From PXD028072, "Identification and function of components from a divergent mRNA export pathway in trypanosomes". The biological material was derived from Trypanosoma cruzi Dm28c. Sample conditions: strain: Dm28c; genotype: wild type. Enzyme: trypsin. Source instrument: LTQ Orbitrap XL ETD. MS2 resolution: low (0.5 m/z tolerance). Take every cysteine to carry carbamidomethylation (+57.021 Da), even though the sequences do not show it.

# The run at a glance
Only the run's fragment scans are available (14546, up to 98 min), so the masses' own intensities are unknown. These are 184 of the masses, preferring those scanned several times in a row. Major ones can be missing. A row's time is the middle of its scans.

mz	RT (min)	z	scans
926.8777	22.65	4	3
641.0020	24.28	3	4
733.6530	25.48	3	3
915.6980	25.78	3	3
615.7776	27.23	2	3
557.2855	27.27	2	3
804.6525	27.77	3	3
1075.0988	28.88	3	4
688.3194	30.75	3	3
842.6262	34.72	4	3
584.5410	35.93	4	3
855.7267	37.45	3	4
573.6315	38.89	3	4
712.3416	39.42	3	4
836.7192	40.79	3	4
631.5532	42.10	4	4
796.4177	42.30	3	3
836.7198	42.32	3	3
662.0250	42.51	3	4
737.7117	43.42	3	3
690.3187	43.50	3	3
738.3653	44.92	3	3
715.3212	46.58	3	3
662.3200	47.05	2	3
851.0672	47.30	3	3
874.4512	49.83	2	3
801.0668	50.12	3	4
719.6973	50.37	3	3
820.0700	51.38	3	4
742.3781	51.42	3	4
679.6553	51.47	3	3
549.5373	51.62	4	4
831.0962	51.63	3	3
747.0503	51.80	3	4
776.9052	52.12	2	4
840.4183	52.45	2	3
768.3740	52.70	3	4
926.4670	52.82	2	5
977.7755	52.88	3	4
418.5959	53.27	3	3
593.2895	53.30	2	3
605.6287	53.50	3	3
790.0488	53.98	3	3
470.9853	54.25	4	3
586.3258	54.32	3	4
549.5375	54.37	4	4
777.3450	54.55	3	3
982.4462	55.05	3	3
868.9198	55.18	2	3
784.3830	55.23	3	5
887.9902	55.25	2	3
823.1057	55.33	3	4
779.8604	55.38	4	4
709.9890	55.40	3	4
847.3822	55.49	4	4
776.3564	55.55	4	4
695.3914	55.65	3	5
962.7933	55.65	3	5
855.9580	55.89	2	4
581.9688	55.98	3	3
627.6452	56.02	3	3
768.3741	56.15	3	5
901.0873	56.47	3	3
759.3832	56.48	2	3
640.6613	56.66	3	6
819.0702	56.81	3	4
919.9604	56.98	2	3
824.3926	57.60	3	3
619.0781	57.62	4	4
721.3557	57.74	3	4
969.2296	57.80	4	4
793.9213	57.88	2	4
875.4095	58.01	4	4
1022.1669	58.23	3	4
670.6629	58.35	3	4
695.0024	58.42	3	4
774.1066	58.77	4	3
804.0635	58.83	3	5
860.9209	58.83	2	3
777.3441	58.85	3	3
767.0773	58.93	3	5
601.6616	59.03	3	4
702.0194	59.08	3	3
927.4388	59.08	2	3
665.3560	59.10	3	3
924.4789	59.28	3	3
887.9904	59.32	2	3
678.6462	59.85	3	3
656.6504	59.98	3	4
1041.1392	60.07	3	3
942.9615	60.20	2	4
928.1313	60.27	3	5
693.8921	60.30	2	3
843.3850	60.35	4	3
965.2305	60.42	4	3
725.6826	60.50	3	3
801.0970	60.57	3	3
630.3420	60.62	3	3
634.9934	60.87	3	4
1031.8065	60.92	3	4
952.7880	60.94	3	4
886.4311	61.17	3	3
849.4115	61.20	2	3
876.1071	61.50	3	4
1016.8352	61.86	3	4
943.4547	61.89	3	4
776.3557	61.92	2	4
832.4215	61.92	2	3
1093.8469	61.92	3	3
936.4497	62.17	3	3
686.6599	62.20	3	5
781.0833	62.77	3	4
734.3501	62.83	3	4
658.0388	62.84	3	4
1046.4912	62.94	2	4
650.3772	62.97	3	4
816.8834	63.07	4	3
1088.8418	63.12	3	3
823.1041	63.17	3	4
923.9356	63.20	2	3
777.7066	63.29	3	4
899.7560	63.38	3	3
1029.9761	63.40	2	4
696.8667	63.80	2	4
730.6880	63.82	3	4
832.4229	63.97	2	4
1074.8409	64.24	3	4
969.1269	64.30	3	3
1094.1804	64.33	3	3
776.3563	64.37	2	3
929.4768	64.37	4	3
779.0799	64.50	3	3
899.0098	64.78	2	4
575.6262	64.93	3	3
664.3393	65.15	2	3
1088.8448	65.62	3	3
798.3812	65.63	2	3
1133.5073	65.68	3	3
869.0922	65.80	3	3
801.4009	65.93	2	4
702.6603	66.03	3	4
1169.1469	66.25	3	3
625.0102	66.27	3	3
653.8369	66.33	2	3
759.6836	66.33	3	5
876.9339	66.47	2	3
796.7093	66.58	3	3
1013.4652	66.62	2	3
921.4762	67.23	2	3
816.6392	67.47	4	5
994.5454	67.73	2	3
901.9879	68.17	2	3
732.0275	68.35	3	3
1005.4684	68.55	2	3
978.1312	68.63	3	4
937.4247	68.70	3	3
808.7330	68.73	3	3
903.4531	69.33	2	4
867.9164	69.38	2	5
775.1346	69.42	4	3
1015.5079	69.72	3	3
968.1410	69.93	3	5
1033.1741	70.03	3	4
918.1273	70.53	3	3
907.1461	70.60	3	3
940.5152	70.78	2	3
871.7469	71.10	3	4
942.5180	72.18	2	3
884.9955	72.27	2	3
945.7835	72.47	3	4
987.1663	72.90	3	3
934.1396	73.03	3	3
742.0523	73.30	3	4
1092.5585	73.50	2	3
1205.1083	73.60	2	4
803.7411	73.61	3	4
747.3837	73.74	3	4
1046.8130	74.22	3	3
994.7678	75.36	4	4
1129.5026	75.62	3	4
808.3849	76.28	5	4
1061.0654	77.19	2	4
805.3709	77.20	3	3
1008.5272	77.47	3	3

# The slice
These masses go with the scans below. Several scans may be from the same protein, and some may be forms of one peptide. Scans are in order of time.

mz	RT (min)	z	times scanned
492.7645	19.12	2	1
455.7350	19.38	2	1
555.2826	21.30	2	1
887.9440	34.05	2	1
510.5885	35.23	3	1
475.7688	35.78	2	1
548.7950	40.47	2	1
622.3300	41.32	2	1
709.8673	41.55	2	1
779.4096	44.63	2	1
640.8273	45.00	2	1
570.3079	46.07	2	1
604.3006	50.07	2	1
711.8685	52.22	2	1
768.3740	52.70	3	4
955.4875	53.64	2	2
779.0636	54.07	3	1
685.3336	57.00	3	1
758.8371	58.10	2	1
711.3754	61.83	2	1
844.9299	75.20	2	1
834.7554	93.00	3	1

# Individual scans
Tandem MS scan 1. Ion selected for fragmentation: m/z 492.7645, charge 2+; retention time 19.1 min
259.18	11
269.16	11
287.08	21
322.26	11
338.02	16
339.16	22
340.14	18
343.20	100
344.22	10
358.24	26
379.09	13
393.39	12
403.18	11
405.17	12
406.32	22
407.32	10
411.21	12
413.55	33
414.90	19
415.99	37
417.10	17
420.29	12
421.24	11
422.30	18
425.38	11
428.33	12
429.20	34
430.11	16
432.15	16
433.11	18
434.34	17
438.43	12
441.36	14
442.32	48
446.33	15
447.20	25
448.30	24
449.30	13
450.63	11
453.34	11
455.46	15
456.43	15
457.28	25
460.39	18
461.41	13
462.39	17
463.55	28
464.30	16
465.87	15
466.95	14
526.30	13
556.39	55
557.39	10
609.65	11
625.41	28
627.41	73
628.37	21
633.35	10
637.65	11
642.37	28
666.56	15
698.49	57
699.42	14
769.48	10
Suggested sequence: ASGAAANVPAR (near certain)
Source protein: COP-coated vesicle membrane protein (TCDM_06571, V5BBT5)
Fragment matches: y3 (343.20), y4 (442.32), y5 (556.39), y6 (627.41), y7 (698.49), y8 (769.48), b4 (287.08), b5 (358.24), b6 (429.20), b8 (642.37), b4-H2O (269.16), b6-H2O (411.21), b7-NH3 (526.30), a4 (259.18), y5 M+1 (557.39), y6 M+1 (628.37), y7 M+1 (699.42)

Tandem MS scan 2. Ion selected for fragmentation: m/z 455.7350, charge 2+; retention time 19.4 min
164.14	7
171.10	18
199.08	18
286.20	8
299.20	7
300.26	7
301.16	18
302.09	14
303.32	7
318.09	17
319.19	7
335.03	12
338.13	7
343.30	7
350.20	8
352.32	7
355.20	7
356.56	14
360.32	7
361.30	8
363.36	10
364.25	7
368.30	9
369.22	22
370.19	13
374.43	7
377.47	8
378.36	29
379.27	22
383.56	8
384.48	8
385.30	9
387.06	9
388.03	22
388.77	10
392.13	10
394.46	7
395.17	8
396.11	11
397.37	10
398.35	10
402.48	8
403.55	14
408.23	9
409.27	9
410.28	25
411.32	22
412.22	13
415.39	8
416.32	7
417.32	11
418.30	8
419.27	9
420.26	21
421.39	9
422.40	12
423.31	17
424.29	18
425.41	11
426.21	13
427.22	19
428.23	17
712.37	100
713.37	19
Suggested sequence: VVSGEYTR (likely)
Source protein: COP-coated vesicle membrane protein (TCDM_06571, V5BBT5), if the peptide is right
Fragment matches: y6 (712.37), b2 (199.08), b3 (286.20), b4 (343.30), a2 (171.10), y6 M+1 (713.37)

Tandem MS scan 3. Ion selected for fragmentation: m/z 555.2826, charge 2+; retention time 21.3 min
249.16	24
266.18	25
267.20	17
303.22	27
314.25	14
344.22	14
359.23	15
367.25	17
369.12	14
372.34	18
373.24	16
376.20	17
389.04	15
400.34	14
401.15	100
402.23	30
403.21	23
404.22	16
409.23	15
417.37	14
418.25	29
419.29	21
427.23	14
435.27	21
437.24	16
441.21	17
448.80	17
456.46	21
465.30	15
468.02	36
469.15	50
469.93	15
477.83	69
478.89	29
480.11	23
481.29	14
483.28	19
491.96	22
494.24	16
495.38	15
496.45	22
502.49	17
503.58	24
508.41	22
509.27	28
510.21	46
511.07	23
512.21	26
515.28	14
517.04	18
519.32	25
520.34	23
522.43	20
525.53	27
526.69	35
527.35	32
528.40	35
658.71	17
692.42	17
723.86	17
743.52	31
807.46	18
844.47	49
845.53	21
Suggested sequence: HQTPLDDGVK (very likely)
Source protein: Succinate dehydrogenase subunit (TCDM_09797, V5B947)
Fragment matches: y3 (303.22), y4 (418.25), y7 (743.52), y7(2+) (372.34), y8 (844.47), b2 (266.18), b3 (367.25), b6 (692.42), b7 (807.46), y5-H2O (515.28), b2-NH3 (249.16), y8 M+1 (845.53)

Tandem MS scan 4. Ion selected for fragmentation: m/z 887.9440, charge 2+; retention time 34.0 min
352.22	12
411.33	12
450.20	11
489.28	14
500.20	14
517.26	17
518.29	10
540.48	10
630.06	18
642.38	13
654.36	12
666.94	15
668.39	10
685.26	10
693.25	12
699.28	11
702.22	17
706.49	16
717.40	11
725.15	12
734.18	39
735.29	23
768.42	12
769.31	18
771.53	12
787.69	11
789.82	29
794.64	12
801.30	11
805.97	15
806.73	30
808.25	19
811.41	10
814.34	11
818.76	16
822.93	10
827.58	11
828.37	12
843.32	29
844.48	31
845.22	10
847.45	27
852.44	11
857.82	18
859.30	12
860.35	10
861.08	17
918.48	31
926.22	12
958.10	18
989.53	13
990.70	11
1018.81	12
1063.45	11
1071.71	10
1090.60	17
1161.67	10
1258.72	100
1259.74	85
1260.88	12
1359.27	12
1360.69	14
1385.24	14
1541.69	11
Suggested sequence: TDAQTPATAQETAAIASK (very likely)
Source protein: Uncharacterized protein (TCDM_02804, V5BKV3)
Fragment matches: y9 (918.48), y10 (989.53), y11 (1090.60), y12 (1161.67), y13 (1258.72), y13(2+) (630.06), b5 (517.26), b7 (685.26), b16 (1541.69), b5-NH3 (500.20), b7-NH3 (668.39), b8-H2O (768.42), b8-NH3 (769.31), y5 or a5 (489.28), y13 M+1 (1259.74)

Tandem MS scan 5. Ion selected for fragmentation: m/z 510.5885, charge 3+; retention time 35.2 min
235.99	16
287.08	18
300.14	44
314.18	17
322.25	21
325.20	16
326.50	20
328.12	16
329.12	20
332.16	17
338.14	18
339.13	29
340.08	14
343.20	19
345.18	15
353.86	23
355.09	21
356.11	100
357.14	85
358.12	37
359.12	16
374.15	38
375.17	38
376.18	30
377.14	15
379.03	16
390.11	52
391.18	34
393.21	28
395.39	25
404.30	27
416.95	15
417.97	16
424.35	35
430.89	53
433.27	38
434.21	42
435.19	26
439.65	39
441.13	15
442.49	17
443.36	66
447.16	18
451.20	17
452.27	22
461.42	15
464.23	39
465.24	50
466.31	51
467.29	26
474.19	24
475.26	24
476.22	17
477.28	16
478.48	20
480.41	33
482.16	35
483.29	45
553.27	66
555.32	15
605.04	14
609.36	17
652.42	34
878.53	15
Suggested sequence: LAHATDPTAVCAFR (near certain)
Source protein: Calcium-transporting ATPase (TCDM_06126, V5BLM1)
Fragment matches: y4 (553.27), y5 (652.42), y8(2+) (461.42), b6 (609.36), b7(2+) (353.86), b9 (878.53), b9(2+) (439.65), b8-H2O(2+) (395.39), y2 or b3 (322.25), y3-H2O or b4-H2O (375.17), y3 or b4 (393.21), y11(2+) or b12(2+) (605.04)

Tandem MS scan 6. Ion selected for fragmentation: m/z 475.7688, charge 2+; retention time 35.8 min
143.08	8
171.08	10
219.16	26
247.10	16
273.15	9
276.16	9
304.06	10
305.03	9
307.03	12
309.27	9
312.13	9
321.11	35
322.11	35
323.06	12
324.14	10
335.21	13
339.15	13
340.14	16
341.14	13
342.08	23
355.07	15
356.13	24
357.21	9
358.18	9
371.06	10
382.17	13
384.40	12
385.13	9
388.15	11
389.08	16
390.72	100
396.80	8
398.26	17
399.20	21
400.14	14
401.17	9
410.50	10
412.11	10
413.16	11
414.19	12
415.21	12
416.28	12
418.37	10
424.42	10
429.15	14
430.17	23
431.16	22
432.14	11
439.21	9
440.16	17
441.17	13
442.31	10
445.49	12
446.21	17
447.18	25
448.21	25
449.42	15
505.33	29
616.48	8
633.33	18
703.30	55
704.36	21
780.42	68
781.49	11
Suggested sequence: AVFQGLSTK (near certain)
Source protein: Uncharacterized protein (C3747_1g1849c, A0A2V2XP37)
Fragment matches: y3 (335.21), y4 (448.21), y5 (505.33), y6 (633.33), y7 (780.42), y7(2+) (390.72), b2 (171.08), b4 (446.21), b7 (703.30), b4-NH3 (429.15), a2 (143.08), b7 M+1 (704.36), y7 M+1 (781.49)

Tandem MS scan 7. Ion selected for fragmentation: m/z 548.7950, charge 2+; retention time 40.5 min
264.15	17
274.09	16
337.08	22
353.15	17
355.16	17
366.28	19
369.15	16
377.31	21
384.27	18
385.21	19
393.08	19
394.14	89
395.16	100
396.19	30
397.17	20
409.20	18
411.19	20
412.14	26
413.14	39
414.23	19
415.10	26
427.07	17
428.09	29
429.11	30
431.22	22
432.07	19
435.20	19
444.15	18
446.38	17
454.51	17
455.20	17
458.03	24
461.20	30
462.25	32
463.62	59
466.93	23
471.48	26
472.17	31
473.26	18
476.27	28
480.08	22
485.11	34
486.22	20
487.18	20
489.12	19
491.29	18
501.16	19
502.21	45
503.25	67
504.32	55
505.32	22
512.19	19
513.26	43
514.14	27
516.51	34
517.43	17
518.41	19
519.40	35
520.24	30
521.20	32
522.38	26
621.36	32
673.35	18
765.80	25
Suggested sequence: AVM(ox)SAVLFSR (very likely)
Source protein: Calcium-transporting ATPase (TCDM_06126, V5BLM1)
Fragment matches: y3 (409.20), y5 (621.36), y9(2+) (513.26), b5 (476.27)

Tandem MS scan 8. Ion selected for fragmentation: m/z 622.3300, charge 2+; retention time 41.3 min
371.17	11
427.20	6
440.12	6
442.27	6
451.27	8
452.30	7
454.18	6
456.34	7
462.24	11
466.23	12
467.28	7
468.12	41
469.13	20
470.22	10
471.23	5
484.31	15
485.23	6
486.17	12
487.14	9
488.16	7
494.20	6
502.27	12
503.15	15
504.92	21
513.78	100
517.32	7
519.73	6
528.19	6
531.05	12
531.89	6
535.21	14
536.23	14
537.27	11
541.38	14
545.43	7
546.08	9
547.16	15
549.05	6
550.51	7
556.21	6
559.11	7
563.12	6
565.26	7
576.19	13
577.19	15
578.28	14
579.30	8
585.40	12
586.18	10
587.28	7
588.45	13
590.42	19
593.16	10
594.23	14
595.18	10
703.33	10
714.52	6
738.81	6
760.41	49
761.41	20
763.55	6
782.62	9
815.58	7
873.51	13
Suggested sequence: GLAEIGLQEGEK (near certain)
Source protein: Fatty acyl CoA synthetase (TCDM_11993, V5AZ02)
Fragment matches: y4 (462.24), y5 (590.42), y6 (703.33), y7 (760.41), y8 (873.51), b4 (371.17), b5 (484.31), b6 (541.38), b8 (782.62), b5-H2O (466.23), a5 (456.34), b5 M+1 (485.23), y7 M+1 (761.41)

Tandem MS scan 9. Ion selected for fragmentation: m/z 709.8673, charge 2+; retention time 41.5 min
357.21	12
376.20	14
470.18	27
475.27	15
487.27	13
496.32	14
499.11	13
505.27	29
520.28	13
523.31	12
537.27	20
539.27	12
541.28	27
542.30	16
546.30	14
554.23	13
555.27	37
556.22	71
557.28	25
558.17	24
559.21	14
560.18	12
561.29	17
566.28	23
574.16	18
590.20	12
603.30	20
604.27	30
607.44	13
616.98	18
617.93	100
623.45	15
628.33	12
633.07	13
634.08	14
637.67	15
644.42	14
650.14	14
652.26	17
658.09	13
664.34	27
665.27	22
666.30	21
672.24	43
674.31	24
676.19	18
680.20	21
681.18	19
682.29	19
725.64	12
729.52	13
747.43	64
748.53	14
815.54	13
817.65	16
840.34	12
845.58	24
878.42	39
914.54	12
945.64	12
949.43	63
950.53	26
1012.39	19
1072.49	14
Suggested sequence: ADIGIAMGSGTQVAK (near certain)
Source protein: Calcium-transporting ATPase (TCDM_06126, V5BLM1)
Fragment matches: y5 (546.30), y6 (603.30), y8 (747.43), y9 (878.42), y10 (949.43), y10(2+) (475.27), y13(2+) (616.98), y14(2+) (674.31), b4 (357.21), b5 (470.18), b6 (541.28), b7 (672.24), y8 M+1 (748.53), y10 M+1 (950.53)

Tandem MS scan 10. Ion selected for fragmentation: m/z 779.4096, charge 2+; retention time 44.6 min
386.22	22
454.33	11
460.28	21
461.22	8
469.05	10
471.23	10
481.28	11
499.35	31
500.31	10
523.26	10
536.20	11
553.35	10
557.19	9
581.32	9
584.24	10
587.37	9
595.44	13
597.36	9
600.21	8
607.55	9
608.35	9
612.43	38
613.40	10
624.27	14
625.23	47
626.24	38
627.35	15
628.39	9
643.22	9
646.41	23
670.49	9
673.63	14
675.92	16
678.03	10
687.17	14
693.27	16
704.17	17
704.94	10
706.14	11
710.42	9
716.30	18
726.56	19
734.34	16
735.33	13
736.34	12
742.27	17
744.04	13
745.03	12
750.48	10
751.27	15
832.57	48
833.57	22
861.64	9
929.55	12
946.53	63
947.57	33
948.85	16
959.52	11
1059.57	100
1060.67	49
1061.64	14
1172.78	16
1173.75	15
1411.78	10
Suggested sequence: ADQAILNGESVEAIK (near certain)
Source protein: Calcium-transporting ATPase (TCDM_06126, V5BLM1)
Fragment matches: y4 (460.28), y6 (646.41), y8 (832.57), y9 (946.53), y10 (1059.57), y11 (1172.78), y14(2+) (744.04), b4 (386.22), b5 (499.35), b6 (612.43), b7 (726.56), b14 (1411.78), y9-NH3 (929.55), b5-H2O (481.28), b6-NH3 (595.44), a5 (471.23), y4 M+1 (461.22), b5 M+1 (500.31), b6 M+1 (613.40), y8 M+1 (833.57), y9 M+1 (947.57), y10 M+1 (1060.67), y11 M+1 (1173.75)

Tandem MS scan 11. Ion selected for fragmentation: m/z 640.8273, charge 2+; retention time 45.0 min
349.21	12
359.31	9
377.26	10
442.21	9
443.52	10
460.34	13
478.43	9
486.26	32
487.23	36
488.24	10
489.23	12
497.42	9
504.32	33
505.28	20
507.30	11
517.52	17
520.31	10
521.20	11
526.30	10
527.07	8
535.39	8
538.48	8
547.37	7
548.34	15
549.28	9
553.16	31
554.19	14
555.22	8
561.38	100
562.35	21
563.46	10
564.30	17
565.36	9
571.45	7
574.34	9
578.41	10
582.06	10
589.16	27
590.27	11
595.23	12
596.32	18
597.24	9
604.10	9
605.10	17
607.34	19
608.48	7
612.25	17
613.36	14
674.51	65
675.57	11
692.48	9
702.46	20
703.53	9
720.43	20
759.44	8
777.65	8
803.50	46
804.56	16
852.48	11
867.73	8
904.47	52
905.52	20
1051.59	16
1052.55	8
Suggested sequence: TGAFTEIGSIER (near certain)
Source protein: Calcium-transporting ATPase (TCDM_06126, V5BLM1)
Fragment matches: y4 (504.32), y5 (561.38), y6 (674.51), y7 (803.50), y8 (904.47), y9 (1051.59), y9(2+) (526.30), b4 (377.26), b5 (478.43), b6 (607.34), b7 (720.43), b4-H2O (359.31), b5-H2O (460.34), b7-H2O (702.46), b8-H2O (759.44), a4 (349.21), y5 M+1 (562.35), b6 M+1 (608.48), y6 M+1 (675.57), b7-H2O M+1 (703.53), y7 M+1 (804.56), y8 M+1 (905.52), y9 M+1 (1052.55)

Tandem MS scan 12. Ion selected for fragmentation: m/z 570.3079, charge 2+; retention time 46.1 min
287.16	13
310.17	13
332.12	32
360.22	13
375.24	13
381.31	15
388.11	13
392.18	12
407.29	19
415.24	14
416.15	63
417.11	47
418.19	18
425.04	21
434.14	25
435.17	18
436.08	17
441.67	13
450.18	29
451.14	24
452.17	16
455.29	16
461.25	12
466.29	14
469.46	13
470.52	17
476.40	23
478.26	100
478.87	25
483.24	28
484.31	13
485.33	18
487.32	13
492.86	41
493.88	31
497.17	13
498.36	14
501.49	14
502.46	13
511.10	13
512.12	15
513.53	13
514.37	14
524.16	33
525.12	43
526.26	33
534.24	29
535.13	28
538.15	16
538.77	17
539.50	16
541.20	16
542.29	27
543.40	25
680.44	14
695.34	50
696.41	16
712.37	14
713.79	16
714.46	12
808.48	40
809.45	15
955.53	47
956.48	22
Suggested sequence: ALFLENAAYK (near certain)
Source protein: DUF2817 domain-containing protein (C3747_28g37, A0A2V2X4C2)
Fragment matches: y2 (310.17), y3 (381.31), y6 (695.34), y7 (808.48), y8 (955.53), y8(2+) (478.26), b3 (332.12), y6 M+1 (696.41), y7 M+1 (809.45), y8 M+1 (956.48)

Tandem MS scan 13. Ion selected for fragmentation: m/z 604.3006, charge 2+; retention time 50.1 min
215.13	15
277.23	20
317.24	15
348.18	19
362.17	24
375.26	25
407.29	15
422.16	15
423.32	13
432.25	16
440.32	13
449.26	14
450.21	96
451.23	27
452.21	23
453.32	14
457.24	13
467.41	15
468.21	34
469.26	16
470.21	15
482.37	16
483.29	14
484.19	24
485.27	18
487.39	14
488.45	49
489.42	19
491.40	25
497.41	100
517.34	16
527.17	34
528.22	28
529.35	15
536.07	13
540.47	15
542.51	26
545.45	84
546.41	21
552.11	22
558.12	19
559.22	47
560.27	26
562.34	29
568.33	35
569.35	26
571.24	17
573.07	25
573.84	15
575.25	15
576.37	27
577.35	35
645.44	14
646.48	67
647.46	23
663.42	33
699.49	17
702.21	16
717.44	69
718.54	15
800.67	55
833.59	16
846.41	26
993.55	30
Suggested sequence: DVFEATGLEAR (near certain)
Source protein: Flagellar attachment zone protein 1 conserved domain-containing protein (C3747_126g143, A0A2V2WAN1)
Fragment matches: y3 (375.26), y4 (488.45), y5 (545.45), y6 (646.48), y7 (717.44), y8 (846.41), y9 (993.55), y9(2+) (497.41), b2 (215.13), b3 (362.17), b4 (491.40), b5 (562.34), b6 (663.42), b8 (833.59), y7-H2O (699.49), b6-H2O (645.44), y4 M+1 (489.42), y5 M+1 (546.41), y6 M+1 (647.46), y7 M+1 (718.54)

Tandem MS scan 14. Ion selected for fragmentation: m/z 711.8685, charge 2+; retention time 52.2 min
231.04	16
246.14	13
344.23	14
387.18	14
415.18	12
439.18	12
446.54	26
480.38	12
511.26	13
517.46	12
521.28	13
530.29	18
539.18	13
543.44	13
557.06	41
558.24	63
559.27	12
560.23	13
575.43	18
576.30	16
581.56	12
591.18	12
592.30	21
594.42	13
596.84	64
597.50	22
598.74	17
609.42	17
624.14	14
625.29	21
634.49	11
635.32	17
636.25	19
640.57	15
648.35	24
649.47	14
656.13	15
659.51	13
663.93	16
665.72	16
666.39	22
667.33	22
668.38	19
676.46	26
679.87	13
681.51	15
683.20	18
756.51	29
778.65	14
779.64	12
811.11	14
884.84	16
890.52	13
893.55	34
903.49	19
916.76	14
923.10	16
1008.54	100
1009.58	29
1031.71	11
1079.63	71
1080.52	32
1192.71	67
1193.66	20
Suggested sequence: MVLADDNFATVVK (near certain)
Source protein: Calcium-transporting ATPase (TCDM_06126, V5BLM1)
Fragment matches: y2 (246.14), y5 (517.46), y7 (778.65), y8 (893.55), y9 (1008.54), y10 (1079.63), y11 (1192.71), y11(2+) (596.84), b2 (231.04), b3 (344.23), b4 (415.18), b5 (530.29), y9 M+1 (1009.58), y10 M+1 (1080.52), y11 M+1 (1193.66)

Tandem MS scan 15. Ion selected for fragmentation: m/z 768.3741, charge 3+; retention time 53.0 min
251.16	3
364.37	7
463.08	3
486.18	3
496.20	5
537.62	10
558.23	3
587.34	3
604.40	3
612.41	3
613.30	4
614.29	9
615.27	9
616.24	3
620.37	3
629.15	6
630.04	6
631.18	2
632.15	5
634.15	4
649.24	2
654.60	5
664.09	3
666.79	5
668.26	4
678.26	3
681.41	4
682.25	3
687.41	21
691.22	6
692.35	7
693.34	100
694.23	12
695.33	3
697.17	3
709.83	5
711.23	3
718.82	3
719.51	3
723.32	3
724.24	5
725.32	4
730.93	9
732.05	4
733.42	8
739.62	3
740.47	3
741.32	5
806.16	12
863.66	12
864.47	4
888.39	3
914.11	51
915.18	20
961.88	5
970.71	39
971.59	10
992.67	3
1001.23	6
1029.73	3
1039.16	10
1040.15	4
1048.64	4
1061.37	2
Suggested sequence: no reliable match

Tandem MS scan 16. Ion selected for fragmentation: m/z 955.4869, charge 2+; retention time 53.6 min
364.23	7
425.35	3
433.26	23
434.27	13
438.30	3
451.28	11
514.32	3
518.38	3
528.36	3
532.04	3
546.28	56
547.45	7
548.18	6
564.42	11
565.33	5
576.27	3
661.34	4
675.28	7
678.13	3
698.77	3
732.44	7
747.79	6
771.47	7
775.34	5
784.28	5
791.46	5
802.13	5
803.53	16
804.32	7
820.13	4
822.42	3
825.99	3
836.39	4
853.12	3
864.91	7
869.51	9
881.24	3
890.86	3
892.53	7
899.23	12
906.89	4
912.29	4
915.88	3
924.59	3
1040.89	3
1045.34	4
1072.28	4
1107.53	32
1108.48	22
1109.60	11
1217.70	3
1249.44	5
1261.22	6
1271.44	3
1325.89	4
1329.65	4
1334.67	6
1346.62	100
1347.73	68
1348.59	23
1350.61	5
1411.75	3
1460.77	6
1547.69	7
Suggested sequence: (ac)-AHLSLPAAPSTMDASAVTK (near certain)
Source protein: Calcium-transporting ATPase (TCDM_06126, V5BLM1)
Fragment matches: y6 (576.27), y8 (822.42), y11 (1107.53), y14 (1346.62), y18(2+) (899.23), b3 (364.23), b4 (451.28), b5 (564.42), b6 (661.34), b7 (732.44), b8 (803.53), b13 (1334.67), y14-NH3 (1329.65), b4-H2O (433.26), b5-H2O (546.28), b5-H2O M+1 (547.45), b5 M+1 (565.33), y11 M+1 (1108.48), y14 M+1 (1347.73)

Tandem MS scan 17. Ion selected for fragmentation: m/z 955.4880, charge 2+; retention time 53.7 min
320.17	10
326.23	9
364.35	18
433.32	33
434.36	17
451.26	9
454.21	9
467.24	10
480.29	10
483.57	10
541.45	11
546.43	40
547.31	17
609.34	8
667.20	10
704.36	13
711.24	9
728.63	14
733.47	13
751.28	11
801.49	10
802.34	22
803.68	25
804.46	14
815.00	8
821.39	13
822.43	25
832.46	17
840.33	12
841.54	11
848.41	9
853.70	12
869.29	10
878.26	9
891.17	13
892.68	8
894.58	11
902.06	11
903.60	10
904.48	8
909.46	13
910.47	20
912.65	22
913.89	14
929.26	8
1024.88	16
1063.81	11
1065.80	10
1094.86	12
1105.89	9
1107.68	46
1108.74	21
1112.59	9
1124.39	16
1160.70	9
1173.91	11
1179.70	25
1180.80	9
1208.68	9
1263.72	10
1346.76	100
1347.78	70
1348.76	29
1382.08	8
The same precursor as scan 16 and at about the same time. Recurring here: scan 16's b3, b4, b8, y8, y11 and y14.
Suggested sequence: (ac)-AHLSLPAAPSTMDASAVTK (very likely)
Source protein: Calcium-transporting ATPase (TCDM_06126, V5BLM1)
Fragment matches: y8 (822.43), y11 (1107.68), y14 (1346.76), b3 (364.35), b4 (451.26), b8 (803.68), y12-H2O (1160.70), b4-H2O (433.32), b5-H2O (546.43), b5-H2O M+1 (547.31), y11 M+1 (1108.74), y14 M+1 (1347.78)

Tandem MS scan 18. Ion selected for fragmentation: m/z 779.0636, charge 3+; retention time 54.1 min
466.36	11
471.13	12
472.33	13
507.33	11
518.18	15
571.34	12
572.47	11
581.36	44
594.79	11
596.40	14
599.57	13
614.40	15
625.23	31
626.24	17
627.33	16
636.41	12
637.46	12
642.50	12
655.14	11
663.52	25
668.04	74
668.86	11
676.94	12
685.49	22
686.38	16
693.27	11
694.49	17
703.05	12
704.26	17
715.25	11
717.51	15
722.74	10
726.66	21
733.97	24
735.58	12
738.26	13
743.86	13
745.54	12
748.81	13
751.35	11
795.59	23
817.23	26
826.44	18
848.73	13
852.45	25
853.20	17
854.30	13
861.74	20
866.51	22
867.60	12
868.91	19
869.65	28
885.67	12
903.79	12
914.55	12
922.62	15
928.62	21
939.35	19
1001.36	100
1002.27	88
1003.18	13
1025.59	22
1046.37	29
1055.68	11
Suggested sequence: VSVNTIAPASEDVSVATIDYQR (very likely)
Source protein: Uncharacterized protein (TCDM_02804, V5BKV3)
Fragment matches: y3 (466.36), y4 (581.36), y5 (694.49), y7 (866.51), y16(2+) (861.74), y19(2+) (1025.59), b6 (614.40), b7 (685.49), b13(2+) (642.50), b15(2+) (735.58), b6-H2O (596.40), b10-H2O (922.62), y7 M+1 (867.60)

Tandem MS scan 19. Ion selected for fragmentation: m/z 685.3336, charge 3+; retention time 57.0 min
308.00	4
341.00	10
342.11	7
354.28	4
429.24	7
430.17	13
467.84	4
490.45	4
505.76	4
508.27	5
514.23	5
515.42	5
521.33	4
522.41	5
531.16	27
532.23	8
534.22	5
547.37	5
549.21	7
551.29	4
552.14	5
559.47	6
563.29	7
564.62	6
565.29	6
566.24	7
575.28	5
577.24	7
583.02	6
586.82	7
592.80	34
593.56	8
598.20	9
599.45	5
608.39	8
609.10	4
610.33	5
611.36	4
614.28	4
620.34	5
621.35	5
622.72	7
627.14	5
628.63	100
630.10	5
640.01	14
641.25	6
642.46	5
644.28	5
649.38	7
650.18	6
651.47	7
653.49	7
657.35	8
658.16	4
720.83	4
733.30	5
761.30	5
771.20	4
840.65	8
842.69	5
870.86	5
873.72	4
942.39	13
Suggested sequence: no reliable match

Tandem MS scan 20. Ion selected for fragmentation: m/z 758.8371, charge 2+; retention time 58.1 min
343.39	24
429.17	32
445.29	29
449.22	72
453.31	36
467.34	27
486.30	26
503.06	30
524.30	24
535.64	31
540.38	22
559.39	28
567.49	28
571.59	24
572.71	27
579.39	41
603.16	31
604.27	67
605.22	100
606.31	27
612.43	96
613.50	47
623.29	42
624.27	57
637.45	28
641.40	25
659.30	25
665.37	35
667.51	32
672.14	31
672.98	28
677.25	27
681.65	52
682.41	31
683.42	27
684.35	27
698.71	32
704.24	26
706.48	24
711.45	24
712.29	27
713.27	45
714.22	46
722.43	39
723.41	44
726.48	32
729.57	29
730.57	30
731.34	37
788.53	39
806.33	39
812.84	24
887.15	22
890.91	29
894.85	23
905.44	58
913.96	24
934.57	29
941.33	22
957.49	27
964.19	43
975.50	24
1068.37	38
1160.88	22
Suggested sequence: unidentified

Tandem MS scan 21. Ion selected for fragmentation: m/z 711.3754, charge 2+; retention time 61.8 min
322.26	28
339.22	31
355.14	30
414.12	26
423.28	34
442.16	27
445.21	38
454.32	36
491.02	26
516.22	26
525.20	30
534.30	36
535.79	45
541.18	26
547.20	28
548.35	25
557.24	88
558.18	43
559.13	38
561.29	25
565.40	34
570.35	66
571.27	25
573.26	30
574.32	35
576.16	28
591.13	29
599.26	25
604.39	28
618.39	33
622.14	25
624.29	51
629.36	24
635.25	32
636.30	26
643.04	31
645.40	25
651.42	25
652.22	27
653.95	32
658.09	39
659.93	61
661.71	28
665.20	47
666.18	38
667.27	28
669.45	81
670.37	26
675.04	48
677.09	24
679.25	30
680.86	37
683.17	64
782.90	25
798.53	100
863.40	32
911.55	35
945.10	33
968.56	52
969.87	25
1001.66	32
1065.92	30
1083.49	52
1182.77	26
Suggested sequence: (pyro)-QKVDGLEVFTFR (near certain)
Source protein: COP-coated vesicle membrane protein (TCDM_06571, V5BBT5)
Fragment matches: y3 (423.28), y4 (570.35), y5 (669.45), y6 (798.53), y7 (911.55), y8 (968.56), y9 (1083.49), y10 (1182.77), b3 (339.22), b4 (454.32), b6 (624.29), y5-H2O (651.42), y2 or b3-NH3 (322.26), y4 M+1 (571.27), y5 M+1 (670.37)

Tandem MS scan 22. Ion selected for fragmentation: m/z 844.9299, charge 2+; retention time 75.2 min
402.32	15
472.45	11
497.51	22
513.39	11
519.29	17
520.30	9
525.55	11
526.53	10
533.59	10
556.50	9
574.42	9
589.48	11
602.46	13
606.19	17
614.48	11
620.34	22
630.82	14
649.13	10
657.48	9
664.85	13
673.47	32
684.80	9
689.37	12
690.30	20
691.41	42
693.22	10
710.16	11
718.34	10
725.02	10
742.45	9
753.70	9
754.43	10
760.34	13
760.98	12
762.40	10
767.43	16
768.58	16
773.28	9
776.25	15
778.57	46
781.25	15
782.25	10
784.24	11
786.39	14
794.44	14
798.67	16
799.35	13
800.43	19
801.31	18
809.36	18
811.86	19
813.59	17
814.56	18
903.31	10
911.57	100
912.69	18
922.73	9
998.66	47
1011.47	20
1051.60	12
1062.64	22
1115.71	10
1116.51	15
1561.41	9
Suggested sequence: (pyro)-QLFFTASPPSPLESGK (very likely)
Source protein: Uncharacterized protein (TCDM_02804, V5BKV3)
Fragment matches: y8 (814.56), y9 (911.57), y10 (998.66), b4 (519.29), b5 (620.34), b6 (691.41), b7 (778.57), y4-H2O (402.32), y11-H2O (1051.60), b5-H2O (602.46), b6-H2O (673.47), y9 M+1 (912.69)

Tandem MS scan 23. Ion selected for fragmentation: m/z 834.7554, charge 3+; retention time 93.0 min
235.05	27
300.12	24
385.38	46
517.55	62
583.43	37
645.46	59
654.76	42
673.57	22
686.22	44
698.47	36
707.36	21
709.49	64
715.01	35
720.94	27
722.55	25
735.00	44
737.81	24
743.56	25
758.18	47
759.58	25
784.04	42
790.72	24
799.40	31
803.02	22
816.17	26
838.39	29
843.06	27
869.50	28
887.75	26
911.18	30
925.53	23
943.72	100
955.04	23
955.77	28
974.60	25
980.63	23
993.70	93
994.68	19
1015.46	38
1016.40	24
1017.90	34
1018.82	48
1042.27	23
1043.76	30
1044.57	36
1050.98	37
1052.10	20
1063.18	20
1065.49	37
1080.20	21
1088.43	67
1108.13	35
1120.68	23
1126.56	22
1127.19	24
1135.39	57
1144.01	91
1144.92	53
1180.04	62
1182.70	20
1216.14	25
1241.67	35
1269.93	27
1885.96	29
Suggested sequence: unassigned

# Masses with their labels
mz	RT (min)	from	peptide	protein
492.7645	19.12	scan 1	ASGAAANVPAR	COP-coated vesicle membrane protein (V5BBT5)
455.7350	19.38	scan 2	VVSGEYTR (uncertain)	COP-coated vesicle membrane protein (V5BBT5), if the peptide is right
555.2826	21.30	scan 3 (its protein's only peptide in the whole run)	HQTPLDDGVK	Succinate dehydrogenase subunit (V5B947) (rests on one peptide)
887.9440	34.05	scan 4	TDAQTPATAQETAAIASK	Uncharacterized protein (V5BKV3)
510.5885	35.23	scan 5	LAHATDPTAVCAFR	Calcium-transporting ATPase (V5BLM1)
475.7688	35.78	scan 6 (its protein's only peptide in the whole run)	AVFQGLSTK	Uncharacterized protein (A0A2V2XP37) (rests on one peptide)
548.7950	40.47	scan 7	AVM(ox)SAVLFSR	Calcium-transporting ATPase (V5BLM1)
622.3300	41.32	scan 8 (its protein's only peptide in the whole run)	GLAEIGLQEGEK	Fatty acyl CoA synthetase (V5AZ02) (rests on one peptide)
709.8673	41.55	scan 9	ADIGIAMGSGTQVAK	Calcium-transporting ATPase (V5BLM1)
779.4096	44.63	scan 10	ADQAILNGESVEAIK	Calcium-transporting ATPase (V5BLM1)
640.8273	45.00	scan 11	TGAFTEIGSIER	Calcium-transporting ATPase (V5BLM1)
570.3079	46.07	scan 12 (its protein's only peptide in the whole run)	ALFLENAAYK	DUF2817 domain-containing protein (A0A2V2X4C2) (rests on one peptide)
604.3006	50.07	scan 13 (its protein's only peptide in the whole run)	DVFEATGLEAR	Flagellar attachment zone protein 1 conserved domain-containing protein (A0A2V2WAN1) (rests on one peptide)
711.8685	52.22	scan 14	MVLADDNFATVVK	Calcium-transporting ATPase (V5BLM1)
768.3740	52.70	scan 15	unassigned	-
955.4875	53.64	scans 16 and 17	(ac)-AHLSLPAAPSTMDASAVTK	Calcium-transporting ATPase (V5BLM1)
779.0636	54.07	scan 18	VSVNTIAPASEDVSVATIDYQR	Uncharacterized protein (V5BKV3)
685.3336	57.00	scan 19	unassigned	-
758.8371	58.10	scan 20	unassigned	-
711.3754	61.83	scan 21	(pyro)-QKVDGLEVFTFR	COP-coated vesicle membrane protein (V5BBT5)
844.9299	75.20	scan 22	(pyro)-QLFFTASPPSPLESGK	Uncharacterized protein (V5BKV3)
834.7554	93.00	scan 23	unassigned	-

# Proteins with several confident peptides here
- Scans 1 and 21: 2 peptides of COP-coated vesicle membrane protein (TCDM_06571, V5BBT5). These scans cover residues 64-74 and 153-164 of its 254 residues. Scan 2 may belong here too.
- Scans 4, 18 and 22: 3 peptides of Uncharacterized protein (TCDM_02804, V5BKV3). These scans cover residues 45-78 and 146-167 of its 364 residues.
- Scans 5, 7, 9, 10, 11, 14, 16 and 17: 7 peptides of Calcium-transporting ATPase (TCDM_06126, V5BLM1). These scans cover residues 2-20, 176-190, 225-236, 457-470, 663-672, 708-722 and 727-739 of its 1006 residues.